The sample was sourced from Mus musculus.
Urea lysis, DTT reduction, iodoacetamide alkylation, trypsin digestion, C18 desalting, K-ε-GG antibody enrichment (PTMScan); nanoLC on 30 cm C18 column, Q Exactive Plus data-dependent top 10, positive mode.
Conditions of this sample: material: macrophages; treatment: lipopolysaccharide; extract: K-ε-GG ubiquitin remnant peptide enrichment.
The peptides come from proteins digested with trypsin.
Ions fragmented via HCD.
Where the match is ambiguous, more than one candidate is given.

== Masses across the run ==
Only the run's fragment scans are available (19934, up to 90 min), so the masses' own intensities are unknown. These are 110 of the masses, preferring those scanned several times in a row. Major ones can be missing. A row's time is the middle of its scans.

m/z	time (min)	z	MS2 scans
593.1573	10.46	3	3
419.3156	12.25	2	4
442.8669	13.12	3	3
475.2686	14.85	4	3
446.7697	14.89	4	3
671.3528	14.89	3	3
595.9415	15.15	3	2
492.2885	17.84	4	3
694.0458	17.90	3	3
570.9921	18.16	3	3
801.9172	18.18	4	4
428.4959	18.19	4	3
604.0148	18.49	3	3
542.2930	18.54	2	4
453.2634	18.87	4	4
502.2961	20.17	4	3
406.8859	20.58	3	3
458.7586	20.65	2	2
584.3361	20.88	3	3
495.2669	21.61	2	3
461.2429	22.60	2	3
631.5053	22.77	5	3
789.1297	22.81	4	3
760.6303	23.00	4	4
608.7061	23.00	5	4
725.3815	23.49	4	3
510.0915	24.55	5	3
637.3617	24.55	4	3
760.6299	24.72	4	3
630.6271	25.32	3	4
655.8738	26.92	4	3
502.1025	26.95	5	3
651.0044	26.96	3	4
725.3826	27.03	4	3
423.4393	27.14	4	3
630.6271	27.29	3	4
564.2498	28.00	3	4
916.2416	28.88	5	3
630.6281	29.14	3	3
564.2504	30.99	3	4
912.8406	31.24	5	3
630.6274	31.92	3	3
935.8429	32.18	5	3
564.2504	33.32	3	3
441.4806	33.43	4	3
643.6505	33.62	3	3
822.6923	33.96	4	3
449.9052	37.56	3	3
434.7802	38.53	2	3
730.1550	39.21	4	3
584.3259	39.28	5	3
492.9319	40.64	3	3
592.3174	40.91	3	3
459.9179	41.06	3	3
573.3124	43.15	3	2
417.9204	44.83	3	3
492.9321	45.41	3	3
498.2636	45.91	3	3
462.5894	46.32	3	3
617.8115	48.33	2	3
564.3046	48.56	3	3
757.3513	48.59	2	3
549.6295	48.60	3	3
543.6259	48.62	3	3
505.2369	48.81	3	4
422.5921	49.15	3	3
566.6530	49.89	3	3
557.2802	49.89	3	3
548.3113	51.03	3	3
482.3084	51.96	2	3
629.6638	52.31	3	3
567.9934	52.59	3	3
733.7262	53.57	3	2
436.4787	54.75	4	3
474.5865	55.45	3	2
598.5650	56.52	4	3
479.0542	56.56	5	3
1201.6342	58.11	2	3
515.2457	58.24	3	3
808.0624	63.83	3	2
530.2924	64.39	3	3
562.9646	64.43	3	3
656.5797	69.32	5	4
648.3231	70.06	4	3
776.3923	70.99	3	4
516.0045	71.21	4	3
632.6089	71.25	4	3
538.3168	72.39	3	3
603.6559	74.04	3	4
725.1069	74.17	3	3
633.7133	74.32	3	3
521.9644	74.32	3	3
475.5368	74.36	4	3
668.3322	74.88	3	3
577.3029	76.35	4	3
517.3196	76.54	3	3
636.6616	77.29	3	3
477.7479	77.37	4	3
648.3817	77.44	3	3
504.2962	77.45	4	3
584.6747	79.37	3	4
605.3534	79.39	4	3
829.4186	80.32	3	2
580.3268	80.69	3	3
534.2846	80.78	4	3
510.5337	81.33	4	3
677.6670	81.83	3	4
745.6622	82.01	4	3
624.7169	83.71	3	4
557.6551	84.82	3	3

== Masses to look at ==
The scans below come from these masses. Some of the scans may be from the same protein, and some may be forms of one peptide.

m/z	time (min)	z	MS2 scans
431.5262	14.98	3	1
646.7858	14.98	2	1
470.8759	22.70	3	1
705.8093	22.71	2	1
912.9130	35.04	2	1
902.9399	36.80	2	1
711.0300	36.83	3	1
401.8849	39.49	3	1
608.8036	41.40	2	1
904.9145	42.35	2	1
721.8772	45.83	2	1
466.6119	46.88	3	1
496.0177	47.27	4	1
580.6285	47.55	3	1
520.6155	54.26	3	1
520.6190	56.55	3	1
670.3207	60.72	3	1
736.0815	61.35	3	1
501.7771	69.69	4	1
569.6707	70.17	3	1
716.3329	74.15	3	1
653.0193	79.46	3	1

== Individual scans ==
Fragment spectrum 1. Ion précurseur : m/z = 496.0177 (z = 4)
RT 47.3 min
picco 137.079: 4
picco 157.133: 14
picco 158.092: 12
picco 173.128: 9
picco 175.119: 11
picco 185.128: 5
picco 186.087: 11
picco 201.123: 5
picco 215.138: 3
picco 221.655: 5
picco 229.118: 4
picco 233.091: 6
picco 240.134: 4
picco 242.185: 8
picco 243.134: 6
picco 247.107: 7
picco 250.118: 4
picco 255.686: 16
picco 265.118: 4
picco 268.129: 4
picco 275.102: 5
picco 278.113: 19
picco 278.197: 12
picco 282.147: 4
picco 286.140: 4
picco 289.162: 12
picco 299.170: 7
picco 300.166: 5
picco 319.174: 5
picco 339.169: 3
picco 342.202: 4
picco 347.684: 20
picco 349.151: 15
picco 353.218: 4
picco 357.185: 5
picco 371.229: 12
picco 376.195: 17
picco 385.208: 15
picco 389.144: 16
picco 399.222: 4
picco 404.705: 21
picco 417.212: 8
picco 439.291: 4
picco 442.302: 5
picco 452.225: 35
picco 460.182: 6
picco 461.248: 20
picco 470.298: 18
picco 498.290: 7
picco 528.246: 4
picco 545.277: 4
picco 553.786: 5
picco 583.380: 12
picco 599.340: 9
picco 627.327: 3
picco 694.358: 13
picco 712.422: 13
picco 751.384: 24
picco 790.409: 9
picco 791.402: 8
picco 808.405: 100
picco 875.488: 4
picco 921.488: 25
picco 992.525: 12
Matches: {"LKEVLEYNALGGK(gg)YNR": "99%"}
From: Farnesyl pyrophosphate synthase (Fdps, Q920E5)
Peak annotations: [(808.405, "y6"), (452.225, "y3"), (921.488, "y7"), (751.384, "y5"), (404.705, "y6²⁺"), (347.684, "y4²⁺"), (461.248, "y7²⁺"), (278.113, "internal-YN"), (470.298, "b4"), (376.195, "y5²⁺"), (349.151, "internal-YNA"), (157.133, "internal-AL-CO"), (694.358, "y4"), (712.422, "b6"), (289.162, "y2"), (371.229, "b3"), (583.380, "b5"), (992.525, "y8"), (158.092, "y1-NH3"), (175.119, "y1"), (186.087, "internal-NA"), (242.185, "b2"), (299.170, "internal-NAL"), (243.134, "internal-LE"), (201.123, "internal-EV-CO"), (357.185, "internal-GGK(gg)"), (553.786, "y9²⁺"), (442.302, "a4"), (185.128, "internal-AL"), (300.166, "internal-GK(gg)"), (353.218, "b3-H2O"), (545.277, "y9-NH3²⁺"), (875.488, "b7"), (250.118, "internal-YN-CO"), (342.202, "internal-EVL"), (229.118, "internal-EV"), (339.169, "y4-NH3²⁺"), (215.138, "internal-LE-CO")]

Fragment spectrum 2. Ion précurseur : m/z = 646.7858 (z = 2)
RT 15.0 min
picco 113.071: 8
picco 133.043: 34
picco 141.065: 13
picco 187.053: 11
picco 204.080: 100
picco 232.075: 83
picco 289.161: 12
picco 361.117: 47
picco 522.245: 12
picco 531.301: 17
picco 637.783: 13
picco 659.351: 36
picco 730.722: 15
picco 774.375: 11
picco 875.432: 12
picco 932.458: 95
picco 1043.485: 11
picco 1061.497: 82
Matches: {"C(cam)AEGTDQK(gg)NR": "99%"}
From: ArhGAP9 (Arhgap9, Q1HDU4)
Peak annotations: [(204.080, "a2"), (932.458, "y7"), (232.075, "b2"), (1061.497, "y8"), (361.117, "b3"), (659.351, "y4"), (133.043, "a1"), (531.301, "y3"), (637.783, "precursor-H2O²⁺"), (875.432, "y6"), (289.161, "y2"), (522.245, "y8-H2O²⁺"), (774.375, "y5"), (1043.485, "y8-H2O")]

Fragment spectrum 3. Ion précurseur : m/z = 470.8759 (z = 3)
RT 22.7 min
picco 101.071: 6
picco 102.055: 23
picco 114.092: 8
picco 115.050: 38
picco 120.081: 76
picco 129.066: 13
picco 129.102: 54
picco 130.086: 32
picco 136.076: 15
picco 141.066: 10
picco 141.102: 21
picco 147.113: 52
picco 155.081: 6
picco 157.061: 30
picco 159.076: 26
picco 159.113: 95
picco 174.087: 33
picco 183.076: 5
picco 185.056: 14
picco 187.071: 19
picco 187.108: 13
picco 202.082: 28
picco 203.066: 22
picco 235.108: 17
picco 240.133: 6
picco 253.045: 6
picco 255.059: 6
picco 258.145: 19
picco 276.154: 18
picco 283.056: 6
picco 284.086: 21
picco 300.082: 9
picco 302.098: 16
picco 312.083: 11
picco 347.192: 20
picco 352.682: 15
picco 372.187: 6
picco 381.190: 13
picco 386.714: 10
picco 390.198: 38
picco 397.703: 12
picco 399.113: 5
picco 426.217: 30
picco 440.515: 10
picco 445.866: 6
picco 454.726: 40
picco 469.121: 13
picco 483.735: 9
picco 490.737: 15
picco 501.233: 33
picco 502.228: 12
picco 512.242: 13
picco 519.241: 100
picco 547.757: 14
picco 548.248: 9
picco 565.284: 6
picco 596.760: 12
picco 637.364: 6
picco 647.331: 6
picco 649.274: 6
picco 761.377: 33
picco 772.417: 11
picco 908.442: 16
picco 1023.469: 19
Matches: {"NSDADFK(gg)ENEK": "99%"}
From: E3 SUMO-protein ligase NSE2 (Nsmce2, Q91VT1)
Peak annotations: [(519.241, "y4"), (120.081, "imm F"), (129.102, "y1-H2O"), (147.113, "y1"), (454.726, "y6²⁺"), (390.198, "y3"), (761.377, "y5"), (174.087, "a2"), (501.233, "y4-H2O"), (130.086, "y1-NH3"), (202.082, "b2"), (159.076, "internal-DA-CO"), (102.055, "imm E"), (203.066, "internal-SD"), (258.145, "y2-H2O"), (187.071, "internal-DA"), (1023.469, "y7"), (276.154, "y2"), (908.442, "y6"), (302.098, "internal-DAD"), (185.056, "b2-NH3"), (547.757, "y8²⁺"), (381.190, "y5²⁺"), (512.242, "y7²⁺"), (596.760, "y9-NH3²⁺"), (300.082, "b3-NH3"), (372.187, "y3-H2O")]

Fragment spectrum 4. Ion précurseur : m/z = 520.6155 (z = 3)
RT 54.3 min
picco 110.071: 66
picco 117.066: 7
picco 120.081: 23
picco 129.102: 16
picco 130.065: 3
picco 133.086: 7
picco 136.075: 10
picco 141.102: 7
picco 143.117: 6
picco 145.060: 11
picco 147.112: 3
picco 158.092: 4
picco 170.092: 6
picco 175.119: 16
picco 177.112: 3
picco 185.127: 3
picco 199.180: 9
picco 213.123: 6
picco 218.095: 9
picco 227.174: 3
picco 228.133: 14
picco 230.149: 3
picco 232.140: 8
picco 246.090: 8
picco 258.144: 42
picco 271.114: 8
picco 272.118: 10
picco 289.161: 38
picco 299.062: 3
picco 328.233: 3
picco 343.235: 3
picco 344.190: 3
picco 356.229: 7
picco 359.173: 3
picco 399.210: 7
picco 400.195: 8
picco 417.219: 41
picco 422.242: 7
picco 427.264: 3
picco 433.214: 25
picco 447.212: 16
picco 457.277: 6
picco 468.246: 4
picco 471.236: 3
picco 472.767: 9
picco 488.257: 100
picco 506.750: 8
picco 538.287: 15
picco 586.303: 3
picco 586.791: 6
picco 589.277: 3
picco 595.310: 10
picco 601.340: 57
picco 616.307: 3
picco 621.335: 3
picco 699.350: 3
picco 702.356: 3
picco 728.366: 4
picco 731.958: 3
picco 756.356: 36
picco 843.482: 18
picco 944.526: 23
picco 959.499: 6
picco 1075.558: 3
Matches: {"SGLLNMTK(gg)IAQGGR": "99%"}
From: ArhGAP9 (Arhgap9, Q1HDU4)
Peak annotations: [(488.257, "y5"), (601.340, "y6"), (258.144, "b3"), (417.219, "y4"), (289.161, "y3"), (944.526, "y8"), (843.482, "y7"), (175.119, "y1"), (538.287, "y9²⁺"), (228.133, "internal-LN"), (145.060, "b2"), (595.310, "y10²⁺"), (472.767, "y8²⁺"), (199.180, "internal-LL-CO"), (218.095, "internal-NM-CO"), (400.195, "y4-NH3"), (246.090, "internal-NM"), (232.140, "y2"), (399.210, "y4-H2O"), (422.242, "y7²⁺"), (356.229, "internal-K(gg)I"), (117.066, "a2"), (959.499, "b8"), (586.791, "y10-NH3²⁺"), (457.277, "internal-TK(gg)I"), (468.246, "b5-NH3"), (158.092, "y1-NH3"), (185.127, "internal-IA"), (427.264, "internal-K(gg)IA"), (616.307, "b6"), (328.233, "internal-K(gg)I-CO"), (344.190, "internal-TK(gg)"), (589.277, "internal-NMTK(gg)"), (586.303, "y10-H2O²⁺"), (230.149, "a3"), (1075.558, "y9"), (699.350, "b7-H2O"), (359.173, "internal-LNM"), (227.174, "internal-LL")]

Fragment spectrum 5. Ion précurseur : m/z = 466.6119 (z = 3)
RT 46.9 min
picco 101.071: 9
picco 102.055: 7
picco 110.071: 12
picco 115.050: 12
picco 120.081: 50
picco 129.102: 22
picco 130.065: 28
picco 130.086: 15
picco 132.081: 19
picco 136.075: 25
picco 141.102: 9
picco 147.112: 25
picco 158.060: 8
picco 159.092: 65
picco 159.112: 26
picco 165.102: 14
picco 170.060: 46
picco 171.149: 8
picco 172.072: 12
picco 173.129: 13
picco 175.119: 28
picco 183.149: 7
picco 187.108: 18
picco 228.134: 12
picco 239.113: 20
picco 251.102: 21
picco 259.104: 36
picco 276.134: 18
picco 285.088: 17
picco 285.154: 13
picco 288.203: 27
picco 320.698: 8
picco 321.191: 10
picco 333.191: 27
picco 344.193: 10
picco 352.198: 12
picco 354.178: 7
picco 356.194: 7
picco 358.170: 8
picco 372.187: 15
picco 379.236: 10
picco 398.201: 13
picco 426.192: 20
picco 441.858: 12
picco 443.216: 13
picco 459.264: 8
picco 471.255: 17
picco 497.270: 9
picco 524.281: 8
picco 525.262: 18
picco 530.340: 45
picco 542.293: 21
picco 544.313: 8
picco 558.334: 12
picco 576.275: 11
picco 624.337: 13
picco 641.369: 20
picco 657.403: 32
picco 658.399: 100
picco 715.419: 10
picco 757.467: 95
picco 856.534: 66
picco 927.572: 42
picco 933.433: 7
Matches: {"VSGNLAVVQK(gg)LR": "99%"}
From: ArhGAP9 (Arhgap9, Q1HDU4)
Peak annotations: [(658.399, "y4"), (757.467, "y5"), (856.534, "y6"), (530.340, "y3"), (927.572, "y7"), (259.104, "internal-SGN"), (175.119, "y1"), (288.203, "y2"), (159.112, "a2"), (542.293, "b6"), (187.108, "b2"), (525.262, "b6-NH3"), (471.255, "b5"), (372.187, "internal-SGNL"), (624.337, "b7-NH3"), (285.154, "internal-GNL"), (228.134, "internal-NL"), (172.072, "internal-GN"), (321.191, "y4-NH3²⁺"), (379.236, "y5²⁺"), (101.071, "imm Q"), (524.281, "b6-H2O"), (358.170, "b4"), (356.194, "internal-GNLA")]

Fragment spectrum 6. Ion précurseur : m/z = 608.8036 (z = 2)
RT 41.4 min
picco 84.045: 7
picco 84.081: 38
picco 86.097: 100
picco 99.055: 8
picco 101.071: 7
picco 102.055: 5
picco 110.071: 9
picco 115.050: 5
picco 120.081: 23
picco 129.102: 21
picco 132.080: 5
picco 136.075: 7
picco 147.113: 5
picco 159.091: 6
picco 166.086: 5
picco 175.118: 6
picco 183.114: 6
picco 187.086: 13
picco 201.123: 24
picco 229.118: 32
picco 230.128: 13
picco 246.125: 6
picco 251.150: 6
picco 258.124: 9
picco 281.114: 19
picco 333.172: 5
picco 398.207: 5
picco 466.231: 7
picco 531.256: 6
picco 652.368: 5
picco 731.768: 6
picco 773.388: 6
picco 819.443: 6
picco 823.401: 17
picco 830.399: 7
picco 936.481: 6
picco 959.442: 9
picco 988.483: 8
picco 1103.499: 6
Matches: {"LDSQK(gg)HIDF": "99%"}
From: Small ribosomal subunit protein uS4 (Rps9, Q6ZWN5)
Peak annotations: [(86.097, "imm L/I"), (229.118, "b2"), (201.123, "a2"), (120.081, "imm F"), (281.114, "y2"), (823.401, "b6"), (110.071, "imm H"), (988.483, "y7"), (84.045, "imm Q-NH3"), (101.071, "imm Q"), (773.388, "y5"), (531.256, "y4"), (1103.499, "y8"), (936.481, "b7"), (251.150, "internal-HI"), (166.086, "y1")]

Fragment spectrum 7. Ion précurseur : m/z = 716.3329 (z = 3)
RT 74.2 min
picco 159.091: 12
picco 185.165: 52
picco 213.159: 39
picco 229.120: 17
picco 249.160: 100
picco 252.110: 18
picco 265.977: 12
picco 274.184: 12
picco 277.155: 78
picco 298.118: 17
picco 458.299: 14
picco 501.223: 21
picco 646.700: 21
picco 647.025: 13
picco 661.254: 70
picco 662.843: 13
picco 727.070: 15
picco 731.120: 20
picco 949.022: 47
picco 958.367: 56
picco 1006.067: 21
Matches: unassigned

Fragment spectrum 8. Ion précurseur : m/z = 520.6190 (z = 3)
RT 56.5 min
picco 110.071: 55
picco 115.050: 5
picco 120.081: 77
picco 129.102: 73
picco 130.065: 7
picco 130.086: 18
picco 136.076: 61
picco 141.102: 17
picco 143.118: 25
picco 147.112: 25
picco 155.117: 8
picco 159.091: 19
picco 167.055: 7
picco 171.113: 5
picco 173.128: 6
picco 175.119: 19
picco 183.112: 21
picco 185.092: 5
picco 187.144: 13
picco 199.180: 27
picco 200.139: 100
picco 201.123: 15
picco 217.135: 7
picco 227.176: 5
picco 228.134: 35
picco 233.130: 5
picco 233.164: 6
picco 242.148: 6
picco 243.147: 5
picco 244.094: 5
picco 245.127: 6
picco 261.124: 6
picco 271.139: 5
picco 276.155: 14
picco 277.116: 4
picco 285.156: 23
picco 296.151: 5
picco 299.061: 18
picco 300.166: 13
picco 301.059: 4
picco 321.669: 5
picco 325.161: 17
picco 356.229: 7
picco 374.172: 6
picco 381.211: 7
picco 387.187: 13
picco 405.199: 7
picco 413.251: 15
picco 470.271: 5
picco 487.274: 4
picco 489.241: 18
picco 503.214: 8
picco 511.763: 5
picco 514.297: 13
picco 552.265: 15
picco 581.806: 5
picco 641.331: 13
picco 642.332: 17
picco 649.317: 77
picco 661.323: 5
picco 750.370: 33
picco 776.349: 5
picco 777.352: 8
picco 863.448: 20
Matches: {"NLGIGK(gg)ITPFEEK": "99%"}
From: Malate dehydrogenase, mitochondrial (Mdh2, P08249)
Peak annotations: [(200.139, "a2"), (649.317, "y5"), (120.081, "imm F"), (129.102, "y1-H2O"), (228.134, "b2"), (750.370, "y6"), (147.112, "y1"), (143.118, "internal-LG-CO"), (285.156, "b3"), (863.448, "y7"), (130.086, "y1-NH3"), (325.161, "y5²⁺"), (552.265, "y4"), (413.251, "internal-IGK(gg)"), (276.155, "y2"), (387.187, "y3-H2O"), (300.166, "internal-GK(gg)"), (514.297, "internal-GK(gg)IT"), (503.214, "internal-PFEE"), (356.229, "internal-K(gg)I"), (381.211, "b4-NH3"), (405.199, "y3"), (217.135, "internal-PF-CO"), (374.172, "internal-PFE"), (245.127, "internal-PF"), (581.806, "y9²⁺"), (171.113, "internal-LG"), (470.271, "internal-GIGK(gg)"), (277.116, "internal-FE")]

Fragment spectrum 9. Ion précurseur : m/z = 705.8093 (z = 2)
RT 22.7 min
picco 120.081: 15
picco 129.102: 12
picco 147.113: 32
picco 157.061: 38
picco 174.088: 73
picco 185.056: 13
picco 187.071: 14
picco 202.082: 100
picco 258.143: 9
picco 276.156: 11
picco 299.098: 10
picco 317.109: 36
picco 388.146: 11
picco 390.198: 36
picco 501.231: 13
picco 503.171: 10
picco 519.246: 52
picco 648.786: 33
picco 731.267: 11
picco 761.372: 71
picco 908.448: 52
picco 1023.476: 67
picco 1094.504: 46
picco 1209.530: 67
Same neutral mass as scan 3, in a different charge state and at about the same time. The peaks in common include scan 3's b2, y1, y2, y3, y4, y5, y6 and y7.
Matches: {"NSDADFK(gg)ENEK": "99%"}
From: E3 SUMO-protein ligase NSE2 (Nsmce2, Q91VT1)
Peak annotations: [(202.082, "b2"), (174.088, "a2"), (761.372, "y5"), (1209.530, "y9"), (1023.476, "y7"), (519.246, "y4"), (908.448, "y6"), (1094.504, "y8"), (390.198, "y3"), (317.109, "b3"), (648.786, "y10²⁺"), (147.113, "y1"), (120.081, "imm F"), (187.071, "internal-DA"), (185.056, "b2-NH3"), (501.231, "y4-H2O"), (129.102, "y1-H2O"), (276.156, "y2"), (388.146, "b4"), (299.098, "b3-H2O"), (503.171, "b5"), (258.143, "y2-H2O")]

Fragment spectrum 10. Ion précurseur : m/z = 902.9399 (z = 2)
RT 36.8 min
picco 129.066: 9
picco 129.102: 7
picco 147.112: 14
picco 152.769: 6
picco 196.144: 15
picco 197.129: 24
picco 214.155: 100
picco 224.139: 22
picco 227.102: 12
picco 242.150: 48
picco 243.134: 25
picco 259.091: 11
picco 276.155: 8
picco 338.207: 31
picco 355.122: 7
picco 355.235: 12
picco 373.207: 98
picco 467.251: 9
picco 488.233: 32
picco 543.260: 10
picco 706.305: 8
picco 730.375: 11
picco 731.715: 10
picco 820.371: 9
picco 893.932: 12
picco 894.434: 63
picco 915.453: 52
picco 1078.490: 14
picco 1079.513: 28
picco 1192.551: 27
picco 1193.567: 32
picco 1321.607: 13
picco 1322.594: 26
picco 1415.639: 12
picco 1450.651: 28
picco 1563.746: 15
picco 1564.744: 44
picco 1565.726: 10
Matches: {"QILEENYGQK(gg)DPEK": "99%"}
From: Farnesyl pyrophosphate synthase (Fdps, Q920E5)
Peak annotations: [(214.155, "a2"), (373.207, "y3"), (894.434, "precursor-NH3²⁺"), (915.453, "y7"), (242.150, "b2"), (488.233, "y4"), (338.207, "b3-NH3"), (1450.651, "y11"), (1192.551, "y9"), (243.134, "internal-LE"), (224.139, "b2-H2O"), (1563.746, "y12"), (147.112, "y1"), (1321.607, "y10"), (893.932, "precursor-H2O²⁺"), (227.102, "internal-PE"), (355.235, "b3"), (1415.639, "b11-NH3"), (259.091, "internal-EE"), (730.375, "y5"), (467.251, "b4-NH3"), (276.155, "y2"), (129.102, "y1-H2O")]

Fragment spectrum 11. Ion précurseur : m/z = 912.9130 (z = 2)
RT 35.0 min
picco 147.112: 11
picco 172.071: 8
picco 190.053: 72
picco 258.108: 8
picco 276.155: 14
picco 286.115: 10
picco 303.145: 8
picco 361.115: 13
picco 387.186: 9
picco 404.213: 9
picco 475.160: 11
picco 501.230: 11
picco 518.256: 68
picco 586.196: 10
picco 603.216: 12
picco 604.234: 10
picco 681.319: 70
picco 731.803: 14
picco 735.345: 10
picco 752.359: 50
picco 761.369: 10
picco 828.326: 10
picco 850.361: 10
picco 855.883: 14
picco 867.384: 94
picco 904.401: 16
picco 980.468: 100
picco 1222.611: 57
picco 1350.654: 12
Matches: {"(ac)-M(ox)NGNQK(gg)LDAYNQEK": "99%"}
From: Farnesyl pyrophosphate synthase (Fdps, Q920E5)
Peak annotations: [(980.468, "y8"), (867.384, "y7"), (190.053, "b1"), (681.319, "y5"), (518.256, "y4"), (1222.611, "y9"), (752.359, "y6"), (904.401, "precursor-NH3²⁺"), (276.155, "y2"), (361.115, "b3"), (1350.654, "y10"), (603.216, "b5"), (147.112, "y1"), (475.160, "b4"), (501.230, "y4-NH3"), (850.361, "y7-NH3"), (828.326, "b6-NH3"), (761.369, "y12²⁺"), (586.196, "b5-NH3"), (286.115, "internal-NGN"), (404.213, "y3"), (387.186, "y3-NH3"), (172.071, "internal-NG"), (258.108, "internal-QE")]

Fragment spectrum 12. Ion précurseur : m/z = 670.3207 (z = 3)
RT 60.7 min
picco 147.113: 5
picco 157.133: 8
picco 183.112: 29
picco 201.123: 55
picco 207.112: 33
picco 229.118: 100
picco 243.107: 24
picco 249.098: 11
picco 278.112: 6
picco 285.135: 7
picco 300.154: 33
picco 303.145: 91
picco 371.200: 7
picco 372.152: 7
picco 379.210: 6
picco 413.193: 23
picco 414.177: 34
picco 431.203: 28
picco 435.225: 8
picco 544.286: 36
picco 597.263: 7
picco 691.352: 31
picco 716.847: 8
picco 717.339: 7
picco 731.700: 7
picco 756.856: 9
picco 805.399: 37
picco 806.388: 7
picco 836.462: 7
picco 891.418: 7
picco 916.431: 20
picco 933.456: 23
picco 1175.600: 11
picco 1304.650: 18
Matches: {"LDAYNQEK(gg)QNFIQHF": "99%"}
From: Farnesyl pyrophosphate synthase (Fdps, Q920E5)
Peak annotations: [(229.118, "b2"), (303.145, "y2"), (201.123, "a2"), (805.399, "y6"), (544.286, "y4"), (414.177, "y3-NH3"), (300.154, "b3"), (691.352, "y5"), (431.203, "y3"), (243.107, "internal-NQ"), (413.193, "y3-H2O"), (933.456, "y7"), (916.431, "y7-NH3"), (1175.600, "y8"), (716.847, "y10²⁺"), (371.200, "internal-K(gg)Q"), (372.152, "internal-NQE"), (285.135, "y2-H2O"), (278.112, "internal-YN"), (379.210, "internal-IQH")]

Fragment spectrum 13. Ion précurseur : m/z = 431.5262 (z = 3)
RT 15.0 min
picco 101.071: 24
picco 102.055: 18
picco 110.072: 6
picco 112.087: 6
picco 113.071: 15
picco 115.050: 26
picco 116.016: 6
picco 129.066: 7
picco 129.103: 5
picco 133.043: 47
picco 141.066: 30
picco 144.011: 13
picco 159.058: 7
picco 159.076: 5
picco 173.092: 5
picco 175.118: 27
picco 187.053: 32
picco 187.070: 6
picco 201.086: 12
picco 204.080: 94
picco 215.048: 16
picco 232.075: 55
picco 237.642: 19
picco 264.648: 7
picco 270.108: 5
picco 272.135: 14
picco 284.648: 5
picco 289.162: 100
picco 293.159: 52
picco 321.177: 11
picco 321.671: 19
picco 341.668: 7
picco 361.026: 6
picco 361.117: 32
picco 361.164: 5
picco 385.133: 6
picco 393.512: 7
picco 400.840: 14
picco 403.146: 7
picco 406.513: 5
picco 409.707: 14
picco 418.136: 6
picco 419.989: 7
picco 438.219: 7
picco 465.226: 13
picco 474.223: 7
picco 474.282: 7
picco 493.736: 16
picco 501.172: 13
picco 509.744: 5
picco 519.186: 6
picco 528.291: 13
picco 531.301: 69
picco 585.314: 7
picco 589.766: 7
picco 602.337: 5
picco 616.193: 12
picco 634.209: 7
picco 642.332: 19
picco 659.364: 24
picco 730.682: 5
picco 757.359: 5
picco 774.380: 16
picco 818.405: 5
Same neutral mass as scan 2, at another charge and at about the same time. Shared peaks include scan 2's b2, b3, y2, y3, y4 and y5.
Matches: {"C(cam)AEGTDQK(gg)NR": "99%"}
From: ArhGAP9 (Arhgap9, Q1HDU4)
Peak annotations: [(289.162, "y2"), (204.080, "a2"), (531.301, "y3"), (232.075, "b2"), (133.043, "a1"), (361.117, "b3"), (141.066, "internal-GT-H2O"), (175.118, "y1"), (659.364, "y4"), (101.071, "imm Q"), (642.332, "y4-NH3"), (321.671, "y4-NH3²⁺"), (102.055, "imm E"), (774.380, "y5"), (272.135, "y2-NH3"), (501.172, "b5-H2O"), (201.086, "internal-AE"), (403.146, "internal-EGTD"), (634.209, "b6"), (438.219, "y6²⁺"), (519.186, "b5"), (418.136, "b4"), (187.070, "internal-EG"), (112.087, "imm R-NH3"), (173.092, "internal-AE-CO"), (757.359, "y5-NH3"), (159.076, "internal-GT")]

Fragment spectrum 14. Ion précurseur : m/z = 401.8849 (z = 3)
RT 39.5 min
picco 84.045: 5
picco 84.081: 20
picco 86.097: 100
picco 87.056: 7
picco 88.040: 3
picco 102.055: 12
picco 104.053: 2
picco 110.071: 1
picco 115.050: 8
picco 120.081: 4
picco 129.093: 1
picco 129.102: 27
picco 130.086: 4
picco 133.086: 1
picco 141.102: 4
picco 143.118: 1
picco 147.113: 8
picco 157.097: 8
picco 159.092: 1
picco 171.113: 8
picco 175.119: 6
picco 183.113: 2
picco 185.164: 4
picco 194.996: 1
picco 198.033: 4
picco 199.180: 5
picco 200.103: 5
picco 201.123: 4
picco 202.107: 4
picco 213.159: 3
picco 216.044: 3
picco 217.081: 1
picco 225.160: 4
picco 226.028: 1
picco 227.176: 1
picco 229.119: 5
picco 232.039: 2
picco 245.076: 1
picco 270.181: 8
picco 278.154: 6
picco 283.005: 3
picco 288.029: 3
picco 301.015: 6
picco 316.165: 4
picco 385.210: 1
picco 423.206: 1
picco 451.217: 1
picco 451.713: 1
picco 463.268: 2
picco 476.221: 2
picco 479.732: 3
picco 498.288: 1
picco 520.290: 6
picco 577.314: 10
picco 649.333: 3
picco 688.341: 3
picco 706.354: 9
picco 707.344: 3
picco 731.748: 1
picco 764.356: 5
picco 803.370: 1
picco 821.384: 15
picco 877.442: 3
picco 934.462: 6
Matches: {"IGVLDEGK(gg)MK": "99%"}
From: Small ribosomal subunit protein uS4 (Rps9, Q6ZWN5)
Peak annotations: [(86.097, "imm L/I"), (129.102, "y1-H2O"), (84.081, "imm K-NH3"), (821.384, "y6"), (102.055, "imm E"), (577.314, "y4"), (706.354, "y5"), (157.097, "internal-GV"), (147.113, "y1"), (171.113, "b2"), (270.181, "b3"), (520.290, "y3"), (278.154, "y2"), (934.462, "y7"), (84.045, "imm E-H2O"), (229.119, "internal-LD"), (185.164, "internal-VL-CO"), (201.123, "internal-LD-CO"), (130.086, "y1-NH3"), (88.040, "imm D"), (213.159, "internal-VL"), (688.341, "y5-H2O"), (104.053, "imm M"), (385.210, "internal-GVLD"), (498.288, "b5"), (143.118, "a2"), (245.076, "internal-DE"), (217.081, "internal-DE-CO"), (803.370, "y6-H2O")]

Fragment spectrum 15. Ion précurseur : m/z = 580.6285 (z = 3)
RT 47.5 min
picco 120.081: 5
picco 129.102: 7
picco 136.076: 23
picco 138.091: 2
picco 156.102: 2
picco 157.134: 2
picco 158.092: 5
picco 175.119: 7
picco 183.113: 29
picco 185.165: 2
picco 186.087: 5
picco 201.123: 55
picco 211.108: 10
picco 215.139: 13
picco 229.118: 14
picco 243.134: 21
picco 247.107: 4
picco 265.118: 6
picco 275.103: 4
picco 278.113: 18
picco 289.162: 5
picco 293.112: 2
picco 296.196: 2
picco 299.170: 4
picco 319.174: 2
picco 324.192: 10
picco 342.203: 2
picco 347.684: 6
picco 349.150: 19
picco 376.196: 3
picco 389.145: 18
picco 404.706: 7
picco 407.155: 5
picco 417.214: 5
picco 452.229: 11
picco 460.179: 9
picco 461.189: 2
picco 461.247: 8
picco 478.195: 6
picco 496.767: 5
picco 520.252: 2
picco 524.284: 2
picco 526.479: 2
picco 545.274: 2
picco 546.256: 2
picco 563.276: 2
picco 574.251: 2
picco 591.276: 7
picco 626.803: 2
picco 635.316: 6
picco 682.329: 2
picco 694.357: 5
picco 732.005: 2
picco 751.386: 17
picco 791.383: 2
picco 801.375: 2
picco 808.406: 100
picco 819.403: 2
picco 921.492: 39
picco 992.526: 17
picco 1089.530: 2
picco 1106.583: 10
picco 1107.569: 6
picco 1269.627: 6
Relative to scan 1, the neutral mass is about 241.18 Da lighter. Recurring here: scan 1's y4²⁺, y5, y5²⁺, y6, y6²⁺, y7, y7²⁺ and y8. Shifted by that mass: that scan's b4 to 229.118 (b2 here), b5 to 342.203 (b3 here).
Matches: {"EVLEYNALGGK(gg)YNR": "99%"}
From: Farnesyl pyrophosphate synthase (Fdps, Q920E5)
Peak annotations: [(808.406, "y6"), (201.123, "a2"), (921.492, "y7"), (136.076, "imm Y"), (243.134, "internal-LE"), (349.150, "internal-YNA"), (278.113, "internal-YN"), (389.145, "internal-EYN-H2O"), (992.526, "y8"), (751.386, "y5"), (229.118, "b2"), (215.139, "internal-LE-CO"), (452.229, "y3"), (324.192, "b3-H2O"), (1106.583, "y9"), (211.108, "b2-H2O"), (461.247, "y7²⁺"), (175.119, "y1"), (404.706, "y6²⁺"), (635.316, "y10²⁺"), (478.195, "internal-EYNA"), (265.118, "internal-EY-CO"), (347.684, "y4²⁺"), (1269.627, "y10"), (289.162, "y2"), (407.155, "internal-EYN"), (694.357, "y4"), (186.087, "internal-NA"), (496.767, "y8²⁺"), (158.092, "y1-NH3"), (275.103, "internal-EY-H2O"), (299.170, "internal-NAL"), (376.196, "y5²⁺"), (626.803, "y10-NH3²⁺"), (791.383, "y6-NH3"), (545.274, "y9-NH3²⁺"), (801.375, "b7-H2O"), (520.252, "internal-K(gg)YN"), (342.203, "b3"), (293.112, "internal-EY"), (1089.530, "y9-NH3")]

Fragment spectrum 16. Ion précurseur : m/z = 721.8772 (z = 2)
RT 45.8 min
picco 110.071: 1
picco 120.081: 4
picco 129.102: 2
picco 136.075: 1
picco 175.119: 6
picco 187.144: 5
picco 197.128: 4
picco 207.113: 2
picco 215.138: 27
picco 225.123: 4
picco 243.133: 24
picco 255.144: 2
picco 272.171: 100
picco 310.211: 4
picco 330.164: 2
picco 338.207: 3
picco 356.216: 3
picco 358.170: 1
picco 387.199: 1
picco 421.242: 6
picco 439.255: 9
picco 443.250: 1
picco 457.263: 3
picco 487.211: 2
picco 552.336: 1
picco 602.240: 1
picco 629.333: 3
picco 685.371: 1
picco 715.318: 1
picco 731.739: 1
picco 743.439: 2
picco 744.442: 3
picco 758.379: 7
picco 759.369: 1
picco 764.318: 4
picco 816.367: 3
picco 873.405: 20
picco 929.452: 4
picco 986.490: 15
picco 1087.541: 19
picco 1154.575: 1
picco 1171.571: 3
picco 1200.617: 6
Matches: {"ELLTLDEK(gg)DPR": "99%"}
From: Small ribosomal subunit protein uS4 (Rps9, Q6ZWN5)
Peak annotations: [(272.171, "y2"), (215.138, "a2"), (243.133, "b2"), (873.405, "y6"), (1087.541, "y8"), (986.490, "y7"), (439.255, "b4-H2O"), (758.379, "y5"), (175.119, "y1"), (1200.617, "y9"), (225.123, "b2-H2O"), (356.216, "b3"), (338.207, "b3-H2O"), (1171.571, "b9"), (629.333, "y4"), (457.263, "b4"), (255.144, "y2-NH3"), (487.211, "internal-DEK(gg)"), (330.164, "internal-TLD"), (552.336, "b5-H2O"), (685.371, "b6"), (358.170, "internal-K(gg)D"), (443.250, "internal-LTLD"), (387.199, "y3"), (602.240, "internal-DEK(gg)D"), (1154.575, "b9-NH3")]

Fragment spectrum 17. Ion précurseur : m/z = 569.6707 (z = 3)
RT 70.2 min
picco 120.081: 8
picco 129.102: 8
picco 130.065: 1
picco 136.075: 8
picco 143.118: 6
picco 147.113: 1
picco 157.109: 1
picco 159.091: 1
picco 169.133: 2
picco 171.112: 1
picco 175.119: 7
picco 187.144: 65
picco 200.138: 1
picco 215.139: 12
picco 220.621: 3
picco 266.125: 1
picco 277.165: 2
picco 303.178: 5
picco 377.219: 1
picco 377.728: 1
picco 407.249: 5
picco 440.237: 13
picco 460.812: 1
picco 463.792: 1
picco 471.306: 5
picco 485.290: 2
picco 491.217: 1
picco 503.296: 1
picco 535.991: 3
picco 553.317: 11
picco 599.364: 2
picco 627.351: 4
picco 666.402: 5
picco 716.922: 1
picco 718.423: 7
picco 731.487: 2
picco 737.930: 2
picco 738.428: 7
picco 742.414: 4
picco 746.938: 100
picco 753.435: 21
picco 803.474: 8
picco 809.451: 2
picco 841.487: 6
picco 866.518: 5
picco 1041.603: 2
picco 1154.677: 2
Matches: {"TLGSLRNVLSLLHQR": "99%"}
From: Peroxisomal membrane protein PMP34 (Slc25a17, O70579)
Peak annotations: [(746.938, "y13²⁺"), (187.144, "a2"), (753.435, "y6"), (440.237, "y3"), (215.139, "b2"), (553.317, "y4"), (803.474, "y14²⁺"), (175.119, "y1"), (738.428, "y13-NH3²⁺"), (718.423, "y12²⁺"), (841.487, "b8"), (143.118, "internal-LG-CO"), (666.402, "y5"), (303.178, "y2"), (866.518, "y7"), (742.414, "b7"), (535.991, "y14³⁺"), (220.621, "y3²⁺"), (1041.603, "b10"), (277.165, "y4²⁺"), (1154.677, "b11"), (737.930, "y13-H2O²⁺"), (171.112, "internal-LG"), (377.219, "y6²⁺"), (266.125, "internal-HQ"), (157.109, "y1-H2O")]

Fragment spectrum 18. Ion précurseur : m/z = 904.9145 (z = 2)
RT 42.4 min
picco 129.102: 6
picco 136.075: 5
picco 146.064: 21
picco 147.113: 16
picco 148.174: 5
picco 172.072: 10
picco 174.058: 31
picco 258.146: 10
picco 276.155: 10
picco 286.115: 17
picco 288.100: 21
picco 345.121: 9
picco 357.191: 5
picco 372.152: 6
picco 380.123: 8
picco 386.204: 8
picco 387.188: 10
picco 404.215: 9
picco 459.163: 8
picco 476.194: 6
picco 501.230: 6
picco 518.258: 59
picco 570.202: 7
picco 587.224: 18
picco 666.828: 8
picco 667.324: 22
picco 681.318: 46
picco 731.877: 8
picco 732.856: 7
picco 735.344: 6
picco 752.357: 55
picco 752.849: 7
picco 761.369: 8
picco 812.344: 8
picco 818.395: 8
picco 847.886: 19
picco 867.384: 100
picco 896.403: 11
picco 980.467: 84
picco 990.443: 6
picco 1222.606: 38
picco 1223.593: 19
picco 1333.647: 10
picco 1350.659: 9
Compared with scan 11, the neutral mass is about 16.00 Da lighter. The peaks in common include scan 11's y4, y5, y6, y7, y8, y9, y10 and y12²⁺. Shifted by that mass: scan 11's b1 to 174.058, b3 to 345.121, b4 to 459.163, b5 to 587.224.
Matches: {"(ac)-MNGNQK(gg)LDAYNQEK": "99%"}
From: Farnesyl pyrophosphate synthase (Fdps, Q920E5)
Peak annotations: [(867.384, "y7"), (980.467, "y8"), (518.258, "y4"), (752.357, "y6"), (681.318, "y5"), (1222.606, "y9"), (174.058, "b1"), (667.324, "y10-NH3²⁺"), (288.100, "b2"), (146.064, "a1"), (587.224, "b5"), (286.115, "internal-NGN"), (147.113, "y1"), (896.403, "precursor-NH3²⁺"), (387.188, "y3-NH3"), (172.072, "internal-NG"), (1333.647, "y10-NH3"), (258.146, "y2-H2O"), (276.155, "y2"), (1350.659, "y10"), (404.215, "y3"), (345.121, "b3"), (818.395, "y13²⁺"), (386.204, "y3-H2O"), (761.369, "y12²⁺"), (459.163, "b4"), (812.344, "b6-NH3"), (666.828, "y10-H2O²⁺"), (570.202, "b5-NH3"), (752.849, "y12-NH3²⁺"), (732.856, "y11²⁺"), (129.102, "y1-H2O"), (372.152, "internal-NQE"), (501.230, "y4-NH3"), (136.075, "imm Y")]

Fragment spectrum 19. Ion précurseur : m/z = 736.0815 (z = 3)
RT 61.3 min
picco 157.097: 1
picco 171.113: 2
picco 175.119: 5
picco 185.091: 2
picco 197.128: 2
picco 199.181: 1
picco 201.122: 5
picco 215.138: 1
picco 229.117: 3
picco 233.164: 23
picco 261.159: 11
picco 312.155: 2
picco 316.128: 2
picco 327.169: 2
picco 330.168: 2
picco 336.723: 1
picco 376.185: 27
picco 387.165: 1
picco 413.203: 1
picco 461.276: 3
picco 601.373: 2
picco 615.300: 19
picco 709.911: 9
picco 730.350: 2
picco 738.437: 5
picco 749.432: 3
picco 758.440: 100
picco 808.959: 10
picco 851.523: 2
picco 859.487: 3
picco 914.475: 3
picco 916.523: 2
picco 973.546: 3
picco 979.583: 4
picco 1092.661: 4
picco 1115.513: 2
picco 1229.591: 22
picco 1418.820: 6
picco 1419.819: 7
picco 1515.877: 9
Matches: unassigned

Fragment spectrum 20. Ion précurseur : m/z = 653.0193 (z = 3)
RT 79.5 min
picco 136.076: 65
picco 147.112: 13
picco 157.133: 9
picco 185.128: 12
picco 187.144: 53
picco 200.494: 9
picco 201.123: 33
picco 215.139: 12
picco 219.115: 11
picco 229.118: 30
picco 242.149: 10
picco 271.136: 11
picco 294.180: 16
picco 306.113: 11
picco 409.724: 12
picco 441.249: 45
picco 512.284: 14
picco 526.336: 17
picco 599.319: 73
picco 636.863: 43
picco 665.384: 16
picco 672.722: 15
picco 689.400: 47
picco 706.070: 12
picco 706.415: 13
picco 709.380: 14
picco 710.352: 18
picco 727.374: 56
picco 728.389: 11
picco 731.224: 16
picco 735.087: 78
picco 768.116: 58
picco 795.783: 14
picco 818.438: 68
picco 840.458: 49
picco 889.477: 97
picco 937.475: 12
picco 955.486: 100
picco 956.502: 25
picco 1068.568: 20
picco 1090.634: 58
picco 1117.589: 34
Matches: {"VK(gg)ALYEALDLQSAFFK": "99%"}
From: Farnesyl pyrophosphate synthase (Fdps, Q920E5)
Peak annotations: [(955.486, "y8"), (889.477, "b7"), (599.319, "y5"), (818.438, "b6"), (136.076, "imm Y"), (727.374, "y6"), (840.458, "y7"), (689.400, "b5"), (441.249, "y3"), (1117.589, "b9"), (201.123, "internal-LD-CO"), (229.118, "internal-LD"), (1068.568, "y9"), (710.352, "y6-NH3"), (526.336, "b4"), (294.180, "y2"), (512.284, "y4"), (147.112, "y1"), (409.724, "b6²⁺"), (185.128, "internal-AL"), (937.475, "y8-H2O"), (242.149, "internal-LQ"), (157.133, "internal-AL-CO")]

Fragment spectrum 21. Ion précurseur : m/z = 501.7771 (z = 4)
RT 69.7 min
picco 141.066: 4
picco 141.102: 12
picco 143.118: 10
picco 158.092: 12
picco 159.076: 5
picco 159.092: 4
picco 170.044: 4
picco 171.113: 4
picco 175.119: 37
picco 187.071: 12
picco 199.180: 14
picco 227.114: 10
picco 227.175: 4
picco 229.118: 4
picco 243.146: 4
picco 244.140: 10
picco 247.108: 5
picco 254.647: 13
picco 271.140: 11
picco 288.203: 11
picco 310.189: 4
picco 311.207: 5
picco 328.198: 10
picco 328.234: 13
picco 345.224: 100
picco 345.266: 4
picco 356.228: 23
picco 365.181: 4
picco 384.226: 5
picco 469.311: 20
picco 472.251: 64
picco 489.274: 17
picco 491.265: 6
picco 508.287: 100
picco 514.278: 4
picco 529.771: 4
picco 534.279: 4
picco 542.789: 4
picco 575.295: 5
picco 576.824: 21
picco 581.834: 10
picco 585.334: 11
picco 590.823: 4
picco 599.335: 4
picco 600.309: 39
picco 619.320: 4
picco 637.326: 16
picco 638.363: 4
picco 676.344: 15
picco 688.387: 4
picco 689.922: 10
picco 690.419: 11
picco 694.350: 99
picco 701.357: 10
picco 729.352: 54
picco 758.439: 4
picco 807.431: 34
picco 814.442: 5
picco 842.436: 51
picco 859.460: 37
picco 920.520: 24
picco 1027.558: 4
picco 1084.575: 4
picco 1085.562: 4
Matches: {"SRLDQELK(gg)LIGEYGLR": "99%"}
From: Small ribosomal subunit protein uS4 (Rps9, Q6ZWN5)
Peak annotations: [(508.287, "y4"), (345.224, "y3"), (694.350, "y6"), (472.251, "b4"), (729.352, "b6"), (842.436, "b7"), (600.309, "b5"), (175.119, "y1"), (807.431, "y7"), (920.520, "y8"), (356.228, "internal-LK(gg)"), (469.311, "internal-LK(gg)L"), (637.326, "y5"), (676.344, "y6-H2O"), (199.180, "internal-LI-CO"), (328.234, "internal-LK(gg)-CO"), (254.647, "y4²⁺"), (187.071, "internal-GE"), (158.092, "y1-NH3"), (288.203, "y2"), (244.140, "b2"), (701.357, "a6"), (227.114, "b2-NH3"), (143.118, "internal-IG-CO"), (581.834, "y9²⁺"), (328.198, "y3-NH3"), (491.265, "y4-NH3"), (159.076, "internal-GE-CO"), (814.442, "a7"), (619.320, "y5-H2O"), (534.279, "b8-NH3²⁺"), (171.113, "internal-IG"), (365.181, "b6²⁺"), (542.789, "b8²⁺"), (599.335, "b9²⁺"), (1084.575, "b8"), (229.118, "internal-LD"), (227.175, "internal-LI"), (590.823, "b9-NH3²⁺")]

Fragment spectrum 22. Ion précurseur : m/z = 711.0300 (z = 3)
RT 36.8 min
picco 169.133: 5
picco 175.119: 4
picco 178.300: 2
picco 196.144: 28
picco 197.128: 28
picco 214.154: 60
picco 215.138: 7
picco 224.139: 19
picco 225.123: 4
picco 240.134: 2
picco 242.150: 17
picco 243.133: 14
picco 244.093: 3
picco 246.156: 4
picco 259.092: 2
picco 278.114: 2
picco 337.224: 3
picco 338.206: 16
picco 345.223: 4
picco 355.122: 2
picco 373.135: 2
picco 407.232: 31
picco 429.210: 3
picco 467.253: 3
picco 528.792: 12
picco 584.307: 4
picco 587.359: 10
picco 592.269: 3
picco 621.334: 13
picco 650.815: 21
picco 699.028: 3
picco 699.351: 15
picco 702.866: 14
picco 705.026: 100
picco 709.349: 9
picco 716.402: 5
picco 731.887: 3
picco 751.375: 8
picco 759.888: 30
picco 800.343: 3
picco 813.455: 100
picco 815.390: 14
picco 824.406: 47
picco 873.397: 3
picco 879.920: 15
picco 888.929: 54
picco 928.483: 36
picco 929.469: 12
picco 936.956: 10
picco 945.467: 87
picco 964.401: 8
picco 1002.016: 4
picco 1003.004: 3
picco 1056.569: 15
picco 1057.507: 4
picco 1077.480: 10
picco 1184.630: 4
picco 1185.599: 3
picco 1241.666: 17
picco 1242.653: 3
Compared with scan 10, the neutral mass is about 326.20 Da heavier. Shared peaks include scan 10's b2. Shifted by that mass: scan 10's y5 to 1056.569 (y8 here), y7 to 1241.666 (y10 here).
Matches: {"QILEENYGQKDPEK(gg)VAR": "99%"}
From: Farnesyl pyrophosphate synthase (Fdps, Q920E5)
Peak annotations: [(705.026, "precursor-H2O³⁺"), (813.455, "y6"), (945.467, "y15²⁺"), (214.154, "a2"), (888.929, "y14²⁺"), (824.406, "y13²⁺"), (928.483, "y7"), (407.232, "y6²⁺"), (759.888, "y12²⁺"), (650.815, "b11-H2O²⁺"), (224.139, "b2-H2O"), (1241.666, "y10"), (242.150, "b2"), (338.206, "b3-NH3"), (1056.569, "y8"), (879.920, "y14-H2O²⁺"), (702.866, "y11²⁺"), (243.133, "internal-LE"), (815.390, "y13-H2O²⁺"), (621.334, "y10²⁺"), (528.792, "y8²⁺"), (587.359, "y4"), (936.956, "y15-NH3²⁺"), (709.349, "b6-H2O"), (751.375, "y12-NH3²⁺"), (215.138, "internal-LE-CO"), (716.402, "y5"), (1002.016, "y16²⁺"), (246.156, "y2"), (1057.507, "b9-H2O"), (175.119, "y1"), (225.123, "b2-NH3"), (1184.630, "y9"), (345.223, "y3"), (584.307, "y9-NH3²⁺"), (429.210, "internal-GQKD"), (244.093, "internal-EN"), (467.253, "b4-NH3"), (1185.599, "b10-H2O"), (337.224, "b3-H2O"), (873.397, "b7-NH3"), (278.114, "internal-NY"), (259.092, "internal-EE"), (373.135, "internal-EEN"), (355.122, "internal-EEN-H2O")]

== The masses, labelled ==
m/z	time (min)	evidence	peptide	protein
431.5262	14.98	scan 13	C(cam)AEGTDQK(gg)NR	Arhgap9
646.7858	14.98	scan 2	C(cam)AEGTDQK(gg)NR	Arhgap9
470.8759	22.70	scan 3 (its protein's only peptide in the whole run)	NSDADFK(gg)ENEK	Nsmce2 (rests on one peptide)
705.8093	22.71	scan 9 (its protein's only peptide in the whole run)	NSDADFK(gg)ENEK	Nsmce2 (rests on one peptide)
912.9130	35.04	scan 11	(ac)-M(ox)NGNQK(gg)LDAYNQEK	Fdps
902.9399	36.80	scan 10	QILEENYGQK(gg)DPEK	Fdps
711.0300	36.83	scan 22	QILEENYGQKDPEK(gg)VAR	Fdps
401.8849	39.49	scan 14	IGVLDEGK(gg)MK	Rps9
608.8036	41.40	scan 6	LDSQK(gg)HIDF	Rps9
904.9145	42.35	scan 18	(ac)-MNGNQK(gg)LDAYNQEK	Fdps
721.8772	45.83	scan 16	ELLTLDEK(gg)DPR	Rps9
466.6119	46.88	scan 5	VSGNLAVVQK(gg)LR	Arhgap9
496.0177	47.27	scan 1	LKEVLEYNALGGK(gg)YNR	Fdps
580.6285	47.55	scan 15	EVLEYNALGGK(gg)YNR	Fdps
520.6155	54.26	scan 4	SGLLNMTK(gg)IAQGGR	Arhgap9
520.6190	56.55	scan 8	NLGIGK(gg)ITPFEEK	Mdh2
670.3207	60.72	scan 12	LDAYNQEK(gg)QNFIQHF	Fdps
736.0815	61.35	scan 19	unknown	-
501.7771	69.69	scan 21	SRLDQELK(gg)LIGEYGLR	Rps9
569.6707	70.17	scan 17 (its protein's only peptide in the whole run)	TLGSLRNVLSLLHQR	Slc25a17 (rests on one peptide)
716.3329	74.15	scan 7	unknown	-
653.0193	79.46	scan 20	VK(gg)ALYEALDLQSAFFK	Fdps

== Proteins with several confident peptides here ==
- Scans 1, 10, 11, 12, 15, 18, 20 and 22: 7 peptides of Farnesyl pyrophosphate synthase (Fdps, Q920E5). These scans cover residues 1-21, 45-60 and 284-316 of its 353 residues.
- Scans 2, 4, 5 and 13: 3 peptides of ArhGAP9 (Arhgap9, Q1HDU4). These scans cover residues 238-251, 400-409 and 477-488 of its 648 residues.
- Scans 6, 14, 16 and 21: 4 peptides of Small ribosomal subunit protein uS4 (Rps9, Q6ZWN5). These scans cover residues 23-38, 59-69, 84-93 and 151-159 of its 194 residues.